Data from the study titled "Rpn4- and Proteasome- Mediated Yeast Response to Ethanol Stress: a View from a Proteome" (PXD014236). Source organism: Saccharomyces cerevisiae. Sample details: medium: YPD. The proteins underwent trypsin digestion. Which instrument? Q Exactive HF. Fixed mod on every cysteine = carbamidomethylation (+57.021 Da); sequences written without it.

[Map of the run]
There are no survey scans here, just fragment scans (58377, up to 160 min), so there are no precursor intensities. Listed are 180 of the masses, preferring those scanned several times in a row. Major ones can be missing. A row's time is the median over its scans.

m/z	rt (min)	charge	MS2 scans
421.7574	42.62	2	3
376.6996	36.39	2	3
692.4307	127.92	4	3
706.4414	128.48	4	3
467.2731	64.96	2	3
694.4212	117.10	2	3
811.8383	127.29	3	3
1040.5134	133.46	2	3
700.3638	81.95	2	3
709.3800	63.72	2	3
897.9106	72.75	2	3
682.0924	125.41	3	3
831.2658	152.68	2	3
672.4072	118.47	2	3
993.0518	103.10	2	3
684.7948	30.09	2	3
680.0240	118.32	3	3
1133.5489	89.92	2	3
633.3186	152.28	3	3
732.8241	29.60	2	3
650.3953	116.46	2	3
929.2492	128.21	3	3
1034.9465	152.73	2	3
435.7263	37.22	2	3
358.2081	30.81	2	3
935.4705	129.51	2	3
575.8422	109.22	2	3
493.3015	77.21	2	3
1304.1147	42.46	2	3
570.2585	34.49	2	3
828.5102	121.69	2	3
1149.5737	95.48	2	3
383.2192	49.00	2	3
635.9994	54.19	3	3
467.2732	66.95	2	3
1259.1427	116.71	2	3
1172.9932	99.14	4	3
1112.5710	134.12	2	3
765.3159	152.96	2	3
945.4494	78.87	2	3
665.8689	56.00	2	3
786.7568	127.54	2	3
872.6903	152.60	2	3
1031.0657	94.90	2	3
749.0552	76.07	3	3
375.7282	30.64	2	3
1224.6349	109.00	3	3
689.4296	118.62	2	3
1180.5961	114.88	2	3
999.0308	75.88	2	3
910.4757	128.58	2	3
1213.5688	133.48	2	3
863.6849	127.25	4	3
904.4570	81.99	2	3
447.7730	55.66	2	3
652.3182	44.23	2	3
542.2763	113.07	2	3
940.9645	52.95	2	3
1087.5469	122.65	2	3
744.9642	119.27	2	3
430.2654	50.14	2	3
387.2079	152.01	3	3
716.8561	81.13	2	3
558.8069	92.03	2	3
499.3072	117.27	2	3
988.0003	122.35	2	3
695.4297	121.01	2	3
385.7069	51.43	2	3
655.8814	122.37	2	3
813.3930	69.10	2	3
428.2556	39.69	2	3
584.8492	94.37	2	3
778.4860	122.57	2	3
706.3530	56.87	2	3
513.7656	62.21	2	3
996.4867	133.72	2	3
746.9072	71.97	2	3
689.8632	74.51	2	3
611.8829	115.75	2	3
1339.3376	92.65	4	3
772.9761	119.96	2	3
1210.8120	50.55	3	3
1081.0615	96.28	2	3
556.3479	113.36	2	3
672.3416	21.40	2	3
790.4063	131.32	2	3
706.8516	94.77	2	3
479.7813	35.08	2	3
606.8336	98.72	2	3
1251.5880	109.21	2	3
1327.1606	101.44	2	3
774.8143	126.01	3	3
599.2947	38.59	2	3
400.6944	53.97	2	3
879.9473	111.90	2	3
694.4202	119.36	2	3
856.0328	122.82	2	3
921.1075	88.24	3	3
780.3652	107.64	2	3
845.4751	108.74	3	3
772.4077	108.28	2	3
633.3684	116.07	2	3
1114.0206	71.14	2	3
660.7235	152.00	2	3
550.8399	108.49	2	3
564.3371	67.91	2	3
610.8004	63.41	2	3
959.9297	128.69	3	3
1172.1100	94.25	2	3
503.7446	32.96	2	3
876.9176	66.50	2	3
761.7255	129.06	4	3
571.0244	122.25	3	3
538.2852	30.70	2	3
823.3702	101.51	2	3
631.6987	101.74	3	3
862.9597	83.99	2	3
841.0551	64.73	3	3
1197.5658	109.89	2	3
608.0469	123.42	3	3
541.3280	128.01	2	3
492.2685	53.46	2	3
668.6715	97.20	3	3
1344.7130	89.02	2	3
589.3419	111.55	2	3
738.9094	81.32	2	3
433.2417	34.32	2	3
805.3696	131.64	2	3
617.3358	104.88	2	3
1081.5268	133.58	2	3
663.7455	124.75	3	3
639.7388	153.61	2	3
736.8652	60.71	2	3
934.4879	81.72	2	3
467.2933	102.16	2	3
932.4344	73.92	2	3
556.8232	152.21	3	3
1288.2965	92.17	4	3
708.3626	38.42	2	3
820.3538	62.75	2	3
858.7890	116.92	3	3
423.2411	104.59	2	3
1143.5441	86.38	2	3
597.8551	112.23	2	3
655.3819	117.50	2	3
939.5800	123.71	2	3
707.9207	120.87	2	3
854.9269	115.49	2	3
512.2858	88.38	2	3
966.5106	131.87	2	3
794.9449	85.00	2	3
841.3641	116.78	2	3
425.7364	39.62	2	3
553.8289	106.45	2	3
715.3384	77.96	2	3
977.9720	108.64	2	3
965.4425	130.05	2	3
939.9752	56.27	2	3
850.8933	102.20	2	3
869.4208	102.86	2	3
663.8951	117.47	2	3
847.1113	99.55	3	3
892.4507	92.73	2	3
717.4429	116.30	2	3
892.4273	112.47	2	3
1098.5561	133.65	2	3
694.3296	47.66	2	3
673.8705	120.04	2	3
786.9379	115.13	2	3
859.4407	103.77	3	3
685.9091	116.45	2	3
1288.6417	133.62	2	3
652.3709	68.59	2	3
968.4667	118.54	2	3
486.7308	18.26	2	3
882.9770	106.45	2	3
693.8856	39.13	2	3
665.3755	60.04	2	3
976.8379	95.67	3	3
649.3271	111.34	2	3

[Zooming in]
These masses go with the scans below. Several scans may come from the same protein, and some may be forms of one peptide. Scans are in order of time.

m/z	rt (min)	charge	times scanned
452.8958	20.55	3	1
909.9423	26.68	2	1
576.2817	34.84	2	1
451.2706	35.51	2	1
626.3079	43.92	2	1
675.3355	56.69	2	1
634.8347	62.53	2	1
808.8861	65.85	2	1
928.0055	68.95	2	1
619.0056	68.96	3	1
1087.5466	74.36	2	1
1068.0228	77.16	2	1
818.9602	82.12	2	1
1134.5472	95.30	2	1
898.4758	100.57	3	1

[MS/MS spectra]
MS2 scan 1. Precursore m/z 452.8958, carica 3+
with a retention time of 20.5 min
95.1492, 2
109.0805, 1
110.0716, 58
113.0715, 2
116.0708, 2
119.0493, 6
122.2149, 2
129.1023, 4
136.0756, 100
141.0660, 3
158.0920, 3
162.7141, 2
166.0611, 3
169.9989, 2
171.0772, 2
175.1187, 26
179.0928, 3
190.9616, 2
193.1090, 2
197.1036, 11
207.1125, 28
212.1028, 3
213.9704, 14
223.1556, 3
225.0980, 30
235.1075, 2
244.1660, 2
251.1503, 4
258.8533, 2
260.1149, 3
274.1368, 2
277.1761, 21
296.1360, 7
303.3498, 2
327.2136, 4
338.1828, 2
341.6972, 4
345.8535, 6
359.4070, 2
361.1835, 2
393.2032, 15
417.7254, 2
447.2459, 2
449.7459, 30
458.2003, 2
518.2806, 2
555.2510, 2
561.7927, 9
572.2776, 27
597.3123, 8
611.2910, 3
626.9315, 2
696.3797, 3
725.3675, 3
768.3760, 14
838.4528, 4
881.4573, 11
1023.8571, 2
Matched peaks: 136.0756 [imm(Y)], 207.1125 [a2], 175.1187 [y1], 561.7927 [y9(2+)], 597.3123 [y4], 345.8535 [y8(3+)], 158.0920 [y1-NH3], 518.2806 [y8(2+)], 235.1075 [b2], 338.1828 [y2]
Peptide call: YASPNLNMKYR
Estimated confidence: 95%

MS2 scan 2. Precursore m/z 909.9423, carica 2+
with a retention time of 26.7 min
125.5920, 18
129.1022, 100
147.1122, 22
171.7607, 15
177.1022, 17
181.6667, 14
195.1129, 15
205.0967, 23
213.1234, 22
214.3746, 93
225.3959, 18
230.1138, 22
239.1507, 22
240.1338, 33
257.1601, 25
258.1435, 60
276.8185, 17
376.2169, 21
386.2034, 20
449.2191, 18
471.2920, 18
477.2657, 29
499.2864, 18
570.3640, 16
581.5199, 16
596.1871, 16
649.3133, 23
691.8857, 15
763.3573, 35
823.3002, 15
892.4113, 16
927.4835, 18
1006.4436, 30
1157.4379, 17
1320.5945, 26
Matched peaks: 129.1022 [y1-H2O], 258.1435 [y2-NH3], 763.3573 [y7], 240.1338 [b2-NH3], 1006.4436 [y9], 477.2657 [y4], 1320.5945 [y13], 257.1601 [b2], 649.3133 [y6], 239.1507 [b2-H2O], 147.1122 [y1], 230.1138 [internal TQ], 376.2169 [y3], 386.2034 [b3], 499.2864 [b4], 471.2920 [a4], 927.4835 [b9]
Peptide call: KQEIGSGINENGDTTQK
Estimated confidence: 99%

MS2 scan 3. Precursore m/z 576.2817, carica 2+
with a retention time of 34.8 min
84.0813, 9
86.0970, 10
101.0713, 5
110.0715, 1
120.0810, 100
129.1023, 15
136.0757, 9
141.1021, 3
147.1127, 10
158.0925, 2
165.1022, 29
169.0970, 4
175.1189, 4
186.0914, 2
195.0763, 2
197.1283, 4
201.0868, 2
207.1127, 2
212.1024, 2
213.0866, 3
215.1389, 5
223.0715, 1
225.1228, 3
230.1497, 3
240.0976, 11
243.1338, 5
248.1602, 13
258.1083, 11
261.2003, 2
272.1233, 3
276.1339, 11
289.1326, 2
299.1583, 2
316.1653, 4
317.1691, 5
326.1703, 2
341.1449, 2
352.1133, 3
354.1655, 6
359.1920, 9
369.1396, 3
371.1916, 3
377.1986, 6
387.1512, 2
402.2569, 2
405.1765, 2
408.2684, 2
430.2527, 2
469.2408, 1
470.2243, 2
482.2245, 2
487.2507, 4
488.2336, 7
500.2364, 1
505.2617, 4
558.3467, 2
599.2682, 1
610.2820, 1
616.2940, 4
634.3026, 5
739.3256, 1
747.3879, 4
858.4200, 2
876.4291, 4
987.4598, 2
Matched peaks: 120.0810 [imm(F)], 129.1023 [y1-H2O], 248.1602 [y2], 258.1083 [internal QE], 276.1339 [b2], 240.0976 [internal QE-H2O], 86.0970 [imm(L/I)], 147.1127 [y1], 84.0813 [imm(K-NH3)], 359.1920 [y3-H2O], 488.2336 [y4-NH3], 377.1986 [y3], 243.1338 [internal EL], 101.0713 [imm(Q)], 634.3026 [y5], 215.1389 [internal EL-CO], 505.2617 [y4], 747.3879 [y6], 487.2507 [y4-H2O], 876.4291 [y7], 616.2940 [y5-H2O], 371.1916 [internal QEL], 230.1497 [y2-H2O], 225.1228 [internal EL-H2O], 369.1396 [internal EQE-H2O], 858.4200 [y7-H2O], 405.1765 [b3], 387.1512 [internal EQE], 500.2364 [internal QELE]
Peptide call: FQELEQETK
Estimated confidence: 99%

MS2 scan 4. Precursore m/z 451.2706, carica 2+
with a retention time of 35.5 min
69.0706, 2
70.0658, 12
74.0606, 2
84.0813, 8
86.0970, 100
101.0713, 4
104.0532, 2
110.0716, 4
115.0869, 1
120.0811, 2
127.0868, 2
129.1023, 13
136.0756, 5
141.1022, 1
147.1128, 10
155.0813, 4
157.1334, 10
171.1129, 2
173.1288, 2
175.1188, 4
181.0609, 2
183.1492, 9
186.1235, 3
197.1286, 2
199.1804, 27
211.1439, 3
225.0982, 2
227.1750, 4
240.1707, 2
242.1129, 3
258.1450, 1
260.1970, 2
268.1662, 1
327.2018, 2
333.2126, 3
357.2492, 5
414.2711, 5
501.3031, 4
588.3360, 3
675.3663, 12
Matched peaks: 86.0970 [imm(L/I)], 199.1804 [a2], 129.1023 [y1-H2O], 70.0658 [imm(P)], 675.3663 [y7], 147.1128 [y1], 183.1492 [internal PI-CO], 84.0813 [imm(K-NH3)], 357.2492 [y3], 414.2711 [y4], 155.0813 [internal GP], 501.3031 [y5], 227.1750 [b2], 211.1439 [internal PI], 588.3360 [y6], 242.1129 [internal SGP], 127.0868 [internal GP-CO], 260.1970 [y2], 268.1662 [internal GPI]
Peptide call: LISSSGPIK
Estimated confidence: 99%

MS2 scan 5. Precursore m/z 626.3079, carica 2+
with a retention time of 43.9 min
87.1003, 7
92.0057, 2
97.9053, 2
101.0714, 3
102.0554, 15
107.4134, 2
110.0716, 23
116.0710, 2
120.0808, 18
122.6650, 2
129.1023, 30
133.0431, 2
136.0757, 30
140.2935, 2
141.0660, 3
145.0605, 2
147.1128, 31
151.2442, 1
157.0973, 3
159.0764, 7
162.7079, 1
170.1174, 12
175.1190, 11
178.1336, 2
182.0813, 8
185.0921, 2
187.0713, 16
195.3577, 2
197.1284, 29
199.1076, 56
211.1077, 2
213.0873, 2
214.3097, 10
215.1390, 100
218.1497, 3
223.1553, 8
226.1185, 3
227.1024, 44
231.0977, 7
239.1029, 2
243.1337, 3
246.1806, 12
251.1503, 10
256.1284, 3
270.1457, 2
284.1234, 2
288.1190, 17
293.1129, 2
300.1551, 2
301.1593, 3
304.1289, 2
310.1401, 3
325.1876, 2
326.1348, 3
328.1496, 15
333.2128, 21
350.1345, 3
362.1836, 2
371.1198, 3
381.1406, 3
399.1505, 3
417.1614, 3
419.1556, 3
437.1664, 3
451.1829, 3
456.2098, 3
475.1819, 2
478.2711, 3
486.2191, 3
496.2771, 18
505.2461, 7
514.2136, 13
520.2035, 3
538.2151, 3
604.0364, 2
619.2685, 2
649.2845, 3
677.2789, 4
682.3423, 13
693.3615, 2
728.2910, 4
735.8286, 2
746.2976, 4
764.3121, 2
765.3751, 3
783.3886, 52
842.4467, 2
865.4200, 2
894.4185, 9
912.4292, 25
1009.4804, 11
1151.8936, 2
Matched peaks: 215.1390 [a2], 199.1076 [internal PE-CO], 783.3886 [y7], 227.1024 [internal PE], 147.1128 [y1], 129.1023 [y1-H2O], 136.0757 [imm(Y)], 912.4292 [y8], 333.2128 [y3], 496.2771 [y4], 288.1190 [internal ETG], 187.0713 [internal GE], 328.1496 [internal PET], 102.0554 [a1], 514.2136 [internal PETGE], 682.3423 [y6], 246.1806 [y2], 1009.4804 [y9], 894.4185 [y8-H2O], 505.2461 [y9(2+)], 231.0977 [internal ET], 159.0764 [internal TG], 677.2789 [internal PETGEY], 141.0660 [internal TG-H2O], 310.1401 [internal PET-H2O], 478.2711 [y4-H2O], 451.1829 [internal TGEY], 417.1614 [internal ETGE], 350.1345 [internal GEY], 243.1337 [b2], 437.1664 [internal GEYS], 765.3751 [y7-H2O], 293.1129 [internal EY], 213.0873 [internal ET-H2O]
Peptide call: EIPETGEYSVK
Estimated confidence: 99%

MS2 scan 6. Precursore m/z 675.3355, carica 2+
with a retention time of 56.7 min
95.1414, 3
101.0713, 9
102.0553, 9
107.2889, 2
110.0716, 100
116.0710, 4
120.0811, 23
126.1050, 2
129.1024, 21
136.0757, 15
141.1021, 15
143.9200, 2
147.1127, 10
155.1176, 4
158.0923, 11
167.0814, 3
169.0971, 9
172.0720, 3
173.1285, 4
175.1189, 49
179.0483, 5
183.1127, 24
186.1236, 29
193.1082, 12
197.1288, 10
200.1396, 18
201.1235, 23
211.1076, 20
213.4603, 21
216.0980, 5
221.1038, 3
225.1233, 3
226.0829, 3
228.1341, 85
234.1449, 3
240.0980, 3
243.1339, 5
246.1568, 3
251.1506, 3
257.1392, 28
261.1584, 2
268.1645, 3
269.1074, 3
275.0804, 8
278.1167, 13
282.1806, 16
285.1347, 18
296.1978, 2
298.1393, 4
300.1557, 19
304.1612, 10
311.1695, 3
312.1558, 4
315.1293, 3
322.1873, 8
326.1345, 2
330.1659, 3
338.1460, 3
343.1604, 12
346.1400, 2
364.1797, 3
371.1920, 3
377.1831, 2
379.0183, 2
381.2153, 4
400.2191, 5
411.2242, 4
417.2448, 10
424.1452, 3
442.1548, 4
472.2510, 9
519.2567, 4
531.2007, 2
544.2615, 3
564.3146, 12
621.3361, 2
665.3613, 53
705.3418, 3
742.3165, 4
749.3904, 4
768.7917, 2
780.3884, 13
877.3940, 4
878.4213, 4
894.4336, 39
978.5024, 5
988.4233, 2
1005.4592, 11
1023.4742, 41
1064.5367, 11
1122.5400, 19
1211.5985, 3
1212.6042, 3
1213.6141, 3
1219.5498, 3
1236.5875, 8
Matched peaks: 228.1341 [b2], 665.3613 [y5], 175.1189 [y1], 1023.4742 [y8], 894.4336 [y7], 120.0811 [imm(F)], 211.1076 [b2-NH3], 1122.5400 [y9], 200.1396 [a2], 780.3884 [y6], 343.1604 [internal NVE], 564.3146 [y4], 158.0923 [y1-NH3], 1005.4592 [y8-H2O], 304.1612 [y2], 417.2448 [y3], 102.0553 [imm(E)], 1236.5875 [y10], 400.2191 [y3-NH3], 243.1339 [internal IE], 1219.5498 [y10-NH3], 225.1233 [internal IE-H2O], 261.1584 [internal FI]
Peptide call: INVENDTFIER
Estimated confidence: 99%

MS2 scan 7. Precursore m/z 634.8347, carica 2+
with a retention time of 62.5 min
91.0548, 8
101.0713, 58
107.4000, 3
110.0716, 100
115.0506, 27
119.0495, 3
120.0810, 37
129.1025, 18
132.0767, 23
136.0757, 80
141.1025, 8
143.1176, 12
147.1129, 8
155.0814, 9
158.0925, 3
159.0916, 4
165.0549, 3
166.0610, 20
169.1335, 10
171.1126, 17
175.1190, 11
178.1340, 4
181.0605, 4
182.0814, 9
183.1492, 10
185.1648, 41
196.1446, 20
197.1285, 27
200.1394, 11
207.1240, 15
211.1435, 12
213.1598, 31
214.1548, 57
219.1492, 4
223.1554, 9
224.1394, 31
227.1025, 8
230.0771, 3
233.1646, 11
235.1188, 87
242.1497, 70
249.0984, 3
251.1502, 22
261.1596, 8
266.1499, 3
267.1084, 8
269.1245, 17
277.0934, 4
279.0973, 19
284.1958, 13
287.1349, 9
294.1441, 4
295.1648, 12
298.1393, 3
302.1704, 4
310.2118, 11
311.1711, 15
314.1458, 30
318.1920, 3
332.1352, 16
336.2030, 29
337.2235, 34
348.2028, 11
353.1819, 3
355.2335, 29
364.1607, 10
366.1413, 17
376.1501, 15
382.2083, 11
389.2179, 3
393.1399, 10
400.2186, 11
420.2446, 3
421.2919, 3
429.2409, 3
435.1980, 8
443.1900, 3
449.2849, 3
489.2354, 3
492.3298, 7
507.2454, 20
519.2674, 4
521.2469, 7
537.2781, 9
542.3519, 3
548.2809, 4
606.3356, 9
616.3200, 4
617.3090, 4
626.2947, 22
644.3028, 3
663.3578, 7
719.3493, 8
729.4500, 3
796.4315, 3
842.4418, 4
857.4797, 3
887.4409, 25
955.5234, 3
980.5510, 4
Matched peaks: 110.0716 [imm(H)], 136.0757 [imm(Y)], 101.0713 [imm(Q)], 314.1458 [b4], 336.2030 [internal VVH], 115.0506 [b2], 626.2947 [y5-H2O], 507.2454 [y4], 376.1501 [internal PDY], 284.1958 [internal AIV], 295.1648 [y2], 842.4418 [y7], 644.3028 [y5], 449.2849 [internal IVVH], 489.2354 [y4-H2O], 955.5234 [y8]
Peptide call: GGQAIVVHPDYL
Estimated confidence: 55%

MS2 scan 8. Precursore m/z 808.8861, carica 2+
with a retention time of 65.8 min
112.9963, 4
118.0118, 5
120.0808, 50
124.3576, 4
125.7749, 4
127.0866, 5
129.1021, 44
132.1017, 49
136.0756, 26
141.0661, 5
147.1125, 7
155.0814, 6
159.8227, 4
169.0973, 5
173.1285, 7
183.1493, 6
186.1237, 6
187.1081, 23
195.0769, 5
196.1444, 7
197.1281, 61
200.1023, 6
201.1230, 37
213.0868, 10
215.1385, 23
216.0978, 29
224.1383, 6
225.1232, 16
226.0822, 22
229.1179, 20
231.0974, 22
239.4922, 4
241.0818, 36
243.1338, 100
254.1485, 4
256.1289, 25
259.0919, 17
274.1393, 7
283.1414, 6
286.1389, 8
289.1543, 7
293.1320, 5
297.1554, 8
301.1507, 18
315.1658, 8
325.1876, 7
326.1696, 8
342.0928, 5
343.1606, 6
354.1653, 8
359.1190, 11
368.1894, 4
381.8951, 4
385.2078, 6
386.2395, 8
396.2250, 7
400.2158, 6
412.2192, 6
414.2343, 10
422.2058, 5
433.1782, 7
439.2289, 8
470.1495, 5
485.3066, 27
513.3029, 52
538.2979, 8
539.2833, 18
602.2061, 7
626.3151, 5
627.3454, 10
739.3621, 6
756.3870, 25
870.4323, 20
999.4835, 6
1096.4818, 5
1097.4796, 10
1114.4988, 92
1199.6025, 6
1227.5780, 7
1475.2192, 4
Matched peaks: 243.1338 [y2-H2O], 1114.4988 [b10], 513.3029 [b5], 132.1017 [y1], 485.3066 [a5], 756.3870 [b7], 870.4323 [b8], 301.1507 [b3], 359.1190 [internal NED], 414.2343 [b4], 627.3454 [b6], 1097.4796 [b10-NH3], 286.1389 [internal GDL], 386.2395 [a4], 396.2250 [b4-H2O], 1227.5780 [b11], 186.1237 [b2], 343.1606 [internal VNE], 739.3621 [b7-NH3], 385.2078 [internal GDLV], 283.1414 [b3-H2O], 169.0973 [b2-NH3], 1096.4818 [b10-H2O]
Peptide call: KGDLVNENEDLEEL
Estimated confidence: 99%

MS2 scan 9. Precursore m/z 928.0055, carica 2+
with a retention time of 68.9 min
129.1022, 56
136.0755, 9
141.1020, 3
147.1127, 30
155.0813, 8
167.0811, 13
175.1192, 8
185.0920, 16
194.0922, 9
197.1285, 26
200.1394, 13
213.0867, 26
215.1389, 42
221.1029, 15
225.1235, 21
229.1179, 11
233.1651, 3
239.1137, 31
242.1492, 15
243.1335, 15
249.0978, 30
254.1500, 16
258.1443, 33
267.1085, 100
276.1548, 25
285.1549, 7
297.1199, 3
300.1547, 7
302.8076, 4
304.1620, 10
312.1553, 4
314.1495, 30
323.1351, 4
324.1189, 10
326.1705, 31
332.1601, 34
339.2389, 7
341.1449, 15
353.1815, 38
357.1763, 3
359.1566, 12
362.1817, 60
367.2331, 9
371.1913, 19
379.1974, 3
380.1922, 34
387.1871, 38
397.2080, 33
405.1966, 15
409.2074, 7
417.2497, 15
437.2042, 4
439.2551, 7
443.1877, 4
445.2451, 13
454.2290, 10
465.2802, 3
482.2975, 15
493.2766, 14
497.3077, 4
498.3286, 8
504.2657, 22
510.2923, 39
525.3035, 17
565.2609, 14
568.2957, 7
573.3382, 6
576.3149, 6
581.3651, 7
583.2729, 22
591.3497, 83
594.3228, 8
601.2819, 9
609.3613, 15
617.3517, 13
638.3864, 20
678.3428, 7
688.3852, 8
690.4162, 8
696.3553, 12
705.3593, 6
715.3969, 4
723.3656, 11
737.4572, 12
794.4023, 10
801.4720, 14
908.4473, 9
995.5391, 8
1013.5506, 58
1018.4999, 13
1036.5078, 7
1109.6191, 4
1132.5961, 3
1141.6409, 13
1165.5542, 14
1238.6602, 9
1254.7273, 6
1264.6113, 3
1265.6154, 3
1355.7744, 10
Matched peaks: 1013.5506 [y9], 129.1022 [y1-H2O], 215.1389 [a2], 510.2923 [internal PDLAL], 353.1815 [b3-H2O], 387.1871 [y3-H2O], 258.1443 [y2-H2O], 397.2080 [internal PDLA], 326.1705 [internal PDL], 147.1127 [y1], 276.1548 [y2], 504.2657 [y4], 583.2729 [b5-H2O], 225.1235 [b2-H2O], 371.1913 [b3], 341.1449 [internal QET-H2O], 609.3613 [internal PDLALV], 243.1335 [b2], 405.1966 [y3], 801.4720 [y7], 617.3517 [y5], 1141.6409 [y10], 359.1566 [internal QET], 696.3553 [b6-H2O], 1355.7744 [y12], 1238.6602 [b11], 601.2819 [b5], 995.5391 [y9-H2O], 688.3852 [y6], 300.1547 [internal DLA], 339.2389 [internal LKP], 1254.7273 [y11]
Peptide call: ELQETLKPDLALVEEK
Estimated confidence: 99%

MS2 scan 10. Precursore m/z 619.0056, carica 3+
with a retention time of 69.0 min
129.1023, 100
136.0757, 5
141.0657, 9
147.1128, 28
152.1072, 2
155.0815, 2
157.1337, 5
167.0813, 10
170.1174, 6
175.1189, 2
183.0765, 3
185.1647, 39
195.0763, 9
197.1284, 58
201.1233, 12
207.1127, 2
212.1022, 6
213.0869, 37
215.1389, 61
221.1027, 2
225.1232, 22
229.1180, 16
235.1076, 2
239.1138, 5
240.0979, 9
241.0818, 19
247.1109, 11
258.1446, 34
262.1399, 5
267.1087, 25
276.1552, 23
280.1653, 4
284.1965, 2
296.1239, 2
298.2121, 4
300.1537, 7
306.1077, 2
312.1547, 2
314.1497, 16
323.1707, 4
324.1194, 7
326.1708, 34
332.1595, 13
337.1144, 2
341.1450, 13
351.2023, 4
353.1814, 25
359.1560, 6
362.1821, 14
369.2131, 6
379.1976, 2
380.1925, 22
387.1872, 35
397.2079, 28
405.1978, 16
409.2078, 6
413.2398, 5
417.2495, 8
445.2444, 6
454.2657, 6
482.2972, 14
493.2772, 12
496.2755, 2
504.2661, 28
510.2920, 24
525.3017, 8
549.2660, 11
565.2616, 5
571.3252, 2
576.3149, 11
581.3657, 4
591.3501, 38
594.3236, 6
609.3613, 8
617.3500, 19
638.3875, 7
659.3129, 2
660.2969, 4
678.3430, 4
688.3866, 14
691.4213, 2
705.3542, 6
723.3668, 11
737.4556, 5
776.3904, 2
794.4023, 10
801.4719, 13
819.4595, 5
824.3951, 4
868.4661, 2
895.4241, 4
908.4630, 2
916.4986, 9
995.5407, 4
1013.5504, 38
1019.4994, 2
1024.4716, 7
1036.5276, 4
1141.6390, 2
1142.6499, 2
The same neutral mass as scan 9, at another charge and at about the same time. The peaks in common include scan 9's y2, y3, y4, y5, y6, y7, y9 and y10.
Matched peaks: 129.1023 [y1-H2O], 215.1389 [a2], 1013.5504 [y9], 387.1872 [y3-H2O], 326.1708 [internal PDL], 258.1446 [y2-H2O], 504.2661 [y4], 397.2079 [internal PDLA], 147.1128 [y1], 353.1814 [b3-H2O], 510.2920 [internal PDLAL], 276.1552 [y2], 225.1232 [b2-H2O], 617.3500 [y5], 405.1978 [y3], 688.3866 [y6], 341.1450 [internal QET-H2O], 801.4719 [y7], 916.4986 [y8], 609.3613 [internal PDLALV], 300.1537 [internal DLA], 454.2657 [internal LKPD], 359.1560 [internal QET], 413.2398 [internal DLAL], 995.5407 [y9-H2O], 298.2121 [internal LAL], 1036.5276 [b9-H2O], 1142.6499 [y10 iso1], 1141.6390 [y10], 571.3252 [y10(2+)], 284.1965 [internal ALV]
Peptide call: ELQETLKPDLALVEEK
Estimated confidence: 99%

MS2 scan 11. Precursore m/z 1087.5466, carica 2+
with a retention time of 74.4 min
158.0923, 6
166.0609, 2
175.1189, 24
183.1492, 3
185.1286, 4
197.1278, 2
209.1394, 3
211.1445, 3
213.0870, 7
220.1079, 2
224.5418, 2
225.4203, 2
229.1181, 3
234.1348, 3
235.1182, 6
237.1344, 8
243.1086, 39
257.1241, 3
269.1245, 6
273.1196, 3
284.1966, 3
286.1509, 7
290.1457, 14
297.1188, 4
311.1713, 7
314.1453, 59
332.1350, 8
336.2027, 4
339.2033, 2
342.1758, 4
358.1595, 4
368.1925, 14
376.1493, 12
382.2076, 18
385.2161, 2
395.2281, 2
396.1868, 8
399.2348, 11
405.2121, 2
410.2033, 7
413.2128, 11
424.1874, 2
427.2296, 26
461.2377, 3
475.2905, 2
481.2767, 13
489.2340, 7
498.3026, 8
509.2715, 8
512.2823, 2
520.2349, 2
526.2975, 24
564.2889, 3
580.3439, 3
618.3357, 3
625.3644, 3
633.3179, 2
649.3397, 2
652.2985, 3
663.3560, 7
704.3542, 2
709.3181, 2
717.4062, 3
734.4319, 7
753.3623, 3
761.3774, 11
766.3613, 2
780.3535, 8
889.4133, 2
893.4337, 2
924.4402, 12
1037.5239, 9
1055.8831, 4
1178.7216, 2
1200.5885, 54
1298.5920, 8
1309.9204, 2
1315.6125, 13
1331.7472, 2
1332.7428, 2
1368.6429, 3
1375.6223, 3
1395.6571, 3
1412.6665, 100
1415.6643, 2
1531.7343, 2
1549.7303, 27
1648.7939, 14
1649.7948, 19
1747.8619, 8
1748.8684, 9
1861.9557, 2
Matched peaks: 1412.6665 [y12], 314.1453 [b4], 1200.5885 [y10], 243.1086 [b3], 1549.7303 [y13], 427.2296 [b5], 526.2975 [b6], 175.1189 [y1], 1649.7948 [y14 iso1], 290.1457 [y2], 1648.7939 [y14], 1315.6125 [y11], 924.4402 [y8], 376.1493 [internal PDY], 399.2348 [a5], 761.3774 [y7], 1748.8684 [y15 iso1], 1037.5239 [y9], 237.1344 [internal VH], 498.3026 [a6], 1298.5920 [y11-NH3], 509.2715 [b6-NH3], 1747.8619 [y15], 213.0870 [internal PD], 410.2033 [b5-NH3], 489.2340 [internal PDYL], 286.1509 [a4], 235.1182 [internal HP], 158.0923 [y1-NH3], 185.1286 [internal AI], 336.2027 [internal VVH], 297.1188 [b4-NH3], 257.1241 [internal GQA], 652.2985 [internal PDYLY], 284.1966 [internal AIV], 209.1394 [internal VH-CO], 273.1196 [y2-NH3], 625.3644 [b7], 704.3542 [y6], 766.3613 [y13-H2O(2+)], 709.3181 [internal PDYLYG], 633.3179 [y5], 520.2349 [y4], 405.2121 [internal LYGA]
Peptide call: GGQAIVVHPDYLYGAITEDR
Estimated confidence: 99%

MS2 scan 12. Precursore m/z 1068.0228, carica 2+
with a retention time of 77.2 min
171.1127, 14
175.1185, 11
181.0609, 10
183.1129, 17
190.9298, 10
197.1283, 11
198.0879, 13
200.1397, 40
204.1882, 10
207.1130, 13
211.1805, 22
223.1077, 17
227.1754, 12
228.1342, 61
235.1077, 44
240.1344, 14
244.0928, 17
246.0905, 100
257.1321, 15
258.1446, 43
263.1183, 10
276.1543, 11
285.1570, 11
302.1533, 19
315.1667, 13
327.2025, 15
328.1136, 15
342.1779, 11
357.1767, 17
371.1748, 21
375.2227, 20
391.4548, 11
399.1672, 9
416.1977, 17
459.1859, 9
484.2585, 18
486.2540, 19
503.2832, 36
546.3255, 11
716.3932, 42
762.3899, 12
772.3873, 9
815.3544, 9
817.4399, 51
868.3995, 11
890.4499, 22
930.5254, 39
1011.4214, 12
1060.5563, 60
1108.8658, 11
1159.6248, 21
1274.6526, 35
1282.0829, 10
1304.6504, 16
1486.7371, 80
Matched peaks: 817.4399 [y7], 258.1446 [y2-H2O], 716.3932 [y6], 930.5254 [y8], 503.2832 [y4], 375.2227 [y3], 302.1533 [b3], 486.2540 [y4-NH3], 357.1767 [internal QVE], 244.0928 [internal GGE], 416.1977 [b4], 1304.6504 [y12], 327.2025 [internal VQV], 171.1127 [b2], 315.1667 [internal NIS], 276.1543 [y2], 342.1779 [internal NVQ], 399.1672 [b4-NH3]
Peptide call: GIMNISNTGGEMLTNVQVEK
Estimated confidence: 99%

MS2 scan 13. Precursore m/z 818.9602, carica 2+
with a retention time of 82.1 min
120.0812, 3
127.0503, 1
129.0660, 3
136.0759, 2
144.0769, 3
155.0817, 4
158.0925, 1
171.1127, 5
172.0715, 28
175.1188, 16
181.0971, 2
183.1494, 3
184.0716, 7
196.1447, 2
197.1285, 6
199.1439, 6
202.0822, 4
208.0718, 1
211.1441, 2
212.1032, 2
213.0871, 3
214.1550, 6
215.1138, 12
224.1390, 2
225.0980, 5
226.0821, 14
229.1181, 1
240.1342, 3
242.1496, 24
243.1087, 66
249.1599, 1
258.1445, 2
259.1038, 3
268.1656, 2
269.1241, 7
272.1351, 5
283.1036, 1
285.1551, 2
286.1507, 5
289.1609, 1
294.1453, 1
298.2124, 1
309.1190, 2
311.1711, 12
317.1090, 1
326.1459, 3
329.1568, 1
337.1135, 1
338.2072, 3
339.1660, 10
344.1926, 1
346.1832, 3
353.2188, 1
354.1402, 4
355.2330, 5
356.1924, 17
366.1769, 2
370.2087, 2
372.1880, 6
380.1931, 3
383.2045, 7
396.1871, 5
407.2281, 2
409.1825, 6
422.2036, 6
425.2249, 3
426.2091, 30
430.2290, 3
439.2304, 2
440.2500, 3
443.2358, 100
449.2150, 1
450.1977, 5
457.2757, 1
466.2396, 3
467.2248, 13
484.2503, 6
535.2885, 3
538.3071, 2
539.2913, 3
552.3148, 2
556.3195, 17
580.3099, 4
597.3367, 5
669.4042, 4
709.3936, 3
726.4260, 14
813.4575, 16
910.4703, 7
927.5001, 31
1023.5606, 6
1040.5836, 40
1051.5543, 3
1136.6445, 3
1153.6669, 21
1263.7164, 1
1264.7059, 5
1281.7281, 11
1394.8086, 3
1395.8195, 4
Matched peaks: 443.2358 [y4], 243.1087 [b3], 1040.5836 [y10], 927.5001 [y9], 426.2091 [y4-NH3], 172.0715 [b2], 242.1496 [internal LQ], 1153.6669 [y11], 556.3195 [y5], 356.1924 [b4], 813.4575 [y8], 175.1188 [y1], 726.4260 [y7], 226.0821 [b3-NH3], 467.2248 [b5-NH3], 215.1138 [a3], 1281.7281 [y12], 339.1660 [b4-NH3], 269.1241 [internal PGN], 910.4703 [y9-NH3], 184.0716 [internal NS-H2O], 484.2503 [b5], 214.1550 [internal LQ-CO], 372.1880 [internal LNSG], 1023.5606 [y10-NH3], 272.1351 [y2-NH3], 355.2330 [internal LQI], 1264.7059 [y12-NH3], 225.0980 [b3-H2O], 171.1127 [internal GI], 597.3367 [b6], 1395.8195 [y13 iso1], 155.0817 [internal PG], 580.3099 [b6-NH3], 202.0822 [internal NS], 669.4042 [y6], 1136.6445 [y11-NH3], 1394.8086 [y13], 539.2913 [y5-NH3], 183.1494 [internal IP-CO], 240.1342 [internal SGI-H2O], 259.1038 [internal NSG], 466.2396 [b5-H2O], 709.3936 [y7-NH3], 346.1832 [y3], 129.0660 [internal GA], 144.0769 [a2], 425.2249 [y4-H2O], 268.1656 [internal IPG], 211.1441 [internal IP], 370.2087 [internal GALQ], 407.2281 [y8(2+)], 258.1445 [internal SGI], 1263.7164 [y12-H2O], 158.0925 [y1-NH3], 329.1568 [y3-NH3], 289.1609 [y2]
Peptide call: NGALQILNSGIIPGNR
Estimated confidence: 99%

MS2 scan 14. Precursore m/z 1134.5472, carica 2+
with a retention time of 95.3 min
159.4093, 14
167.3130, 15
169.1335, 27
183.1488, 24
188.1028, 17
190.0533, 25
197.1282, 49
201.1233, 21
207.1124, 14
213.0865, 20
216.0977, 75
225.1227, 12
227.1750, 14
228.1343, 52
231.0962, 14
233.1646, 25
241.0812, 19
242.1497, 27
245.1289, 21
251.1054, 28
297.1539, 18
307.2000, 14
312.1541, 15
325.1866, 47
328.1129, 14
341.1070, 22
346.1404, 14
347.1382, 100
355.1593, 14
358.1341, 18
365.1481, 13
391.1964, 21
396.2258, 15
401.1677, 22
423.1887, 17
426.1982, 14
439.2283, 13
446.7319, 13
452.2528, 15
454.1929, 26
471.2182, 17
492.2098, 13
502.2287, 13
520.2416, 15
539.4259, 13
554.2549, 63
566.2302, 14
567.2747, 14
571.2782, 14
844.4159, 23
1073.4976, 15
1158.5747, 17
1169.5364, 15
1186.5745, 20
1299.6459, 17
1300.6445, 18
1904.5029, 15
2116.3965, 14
Matched peaks: 347.1382 [y3-H2O], 554.2549 [internal PVQND], 325.1866 [internal PVQ], 251.1054 [y2], 844.4159 [b7], 391.1964 [b3], 1186.5745 [b10], 358.1341 [internal QND], 1300.6445 [b11 iso1], 471.2182 [internal QNDI], 1299.6459 [b11], 1158.5747 [a10], 1073.4976 [b9], 1169.5364 [b10-NH3], 520.2416 [b4], 365.1481 [y3], 492.2098 [internal QESF], 502.2287 [b4-H2O], 439.2283 [internal PVQN]
Peptide call: FKDEPVQNDILQESFINTM
Estimated confidence: 90%

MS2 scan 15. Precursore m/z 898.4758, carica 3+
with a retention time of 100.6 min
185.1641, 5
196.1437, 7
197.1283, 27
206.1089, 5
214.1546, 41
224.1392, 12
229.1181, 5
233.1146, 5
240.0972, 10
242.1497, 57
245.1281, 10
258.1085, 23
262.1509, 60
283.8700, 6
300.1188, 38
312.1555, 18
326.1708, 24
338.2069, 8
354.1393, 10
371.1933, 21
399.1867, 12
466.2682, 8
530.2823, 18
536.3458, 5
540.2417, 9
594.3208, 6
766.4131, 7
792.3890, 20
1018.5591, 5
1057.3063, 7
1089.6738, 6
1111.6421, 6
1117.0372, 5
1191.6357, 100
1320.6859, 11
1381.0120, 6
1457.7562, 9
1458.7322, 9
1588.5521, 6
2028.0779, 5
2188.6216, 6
Matched peaks: 1191.6357 [y10], 262.1509 [y2], 242.1497 [b2], 214.1546 [a2], 197.1283 [internal VP], 326.1708 [internal EVP], 258.1085 [internal QE], 371.1933 [internal IQE], 224.1392 [b2-H2O], 1320.6859 [y11], 245.1281 [y2-NH3], 240.0972 [internal QE-H2O], 354.1393 [internal SHE], 1457.7562 [y12], 540.2417 [y4], 466.2682 [b4-NH3], 338.2069 [b3-NH3], 766.4131 [y6], 594.3208 [b5-H2O], 229.1181 [internal EV], 1018.5591 [b9-H2O]
Peptide call: QLIQEVPLDLSHEPISQLIYDSR
Estimated confidence: 90%

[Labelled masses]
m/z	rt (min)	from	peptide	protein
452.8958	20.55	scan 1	YASPNLNMKYR	FAS2
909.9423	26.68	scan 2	KQEIGSGINENGDTTQK	ACL4
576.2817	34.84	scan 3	FQELEQETK	RVS167
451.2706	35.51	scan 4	LISSSGPIK	FAS2
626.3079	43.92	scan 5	EIPETGEYSVK	FAS2
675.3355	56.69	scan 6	INVENDTFIER	FAS2
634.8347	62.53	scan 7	GGQAIVVHPDYL (uncertain)	FAS2, if the peptide is right
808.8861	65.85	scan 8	KGDLVNENEDLEEL	ACL4
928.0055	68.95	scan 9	ELQETLKPDLALVEEK	RVS167
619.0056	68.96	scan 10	ELQETLKPDLALVEEK	RVS167
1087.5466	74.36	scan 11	GGQAIVVHPDYLYGAITEDR	FAS2
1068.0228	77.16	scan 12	GIMNISNTGGEMLTNVQVEK	ACL4
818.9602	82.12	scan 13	NGALQILNSGIIPGNR	FAS2
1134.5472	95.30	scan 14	FKDEPVQNDILQESFINTM	FAS2
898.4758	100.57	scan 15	QLIQEVPLDLSHEPISQLIYDSR	ACL4

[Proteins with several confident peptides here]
- Scans 1, 4, 5, 6, 11, 13 and 14: 7 peptides of Fatty acid synthase subunit alpha (FAS2, P19097). These scans cover residues 1156-1166, 1265-1283, 1291-1299, 1438-1448, 1594-1609, 1650-1669 and 1779-1789 of its 1887 residues. Scan 7 may belong here too.
- Scans 2, 8, 12 and 15: 4 peptides of Assembly chaperone of RPL4 (ACL4, Q03771). These scans cover residues 102-121, 197-213, 296-318 and 366-379 of its 387 residues.
- Scans 3, 9 and 10: 2 peptides of Reduced viability upon starvation protein 167 (RVS167, P39743). These scans cover residues 39-47 and 112-127 of its 482 residues.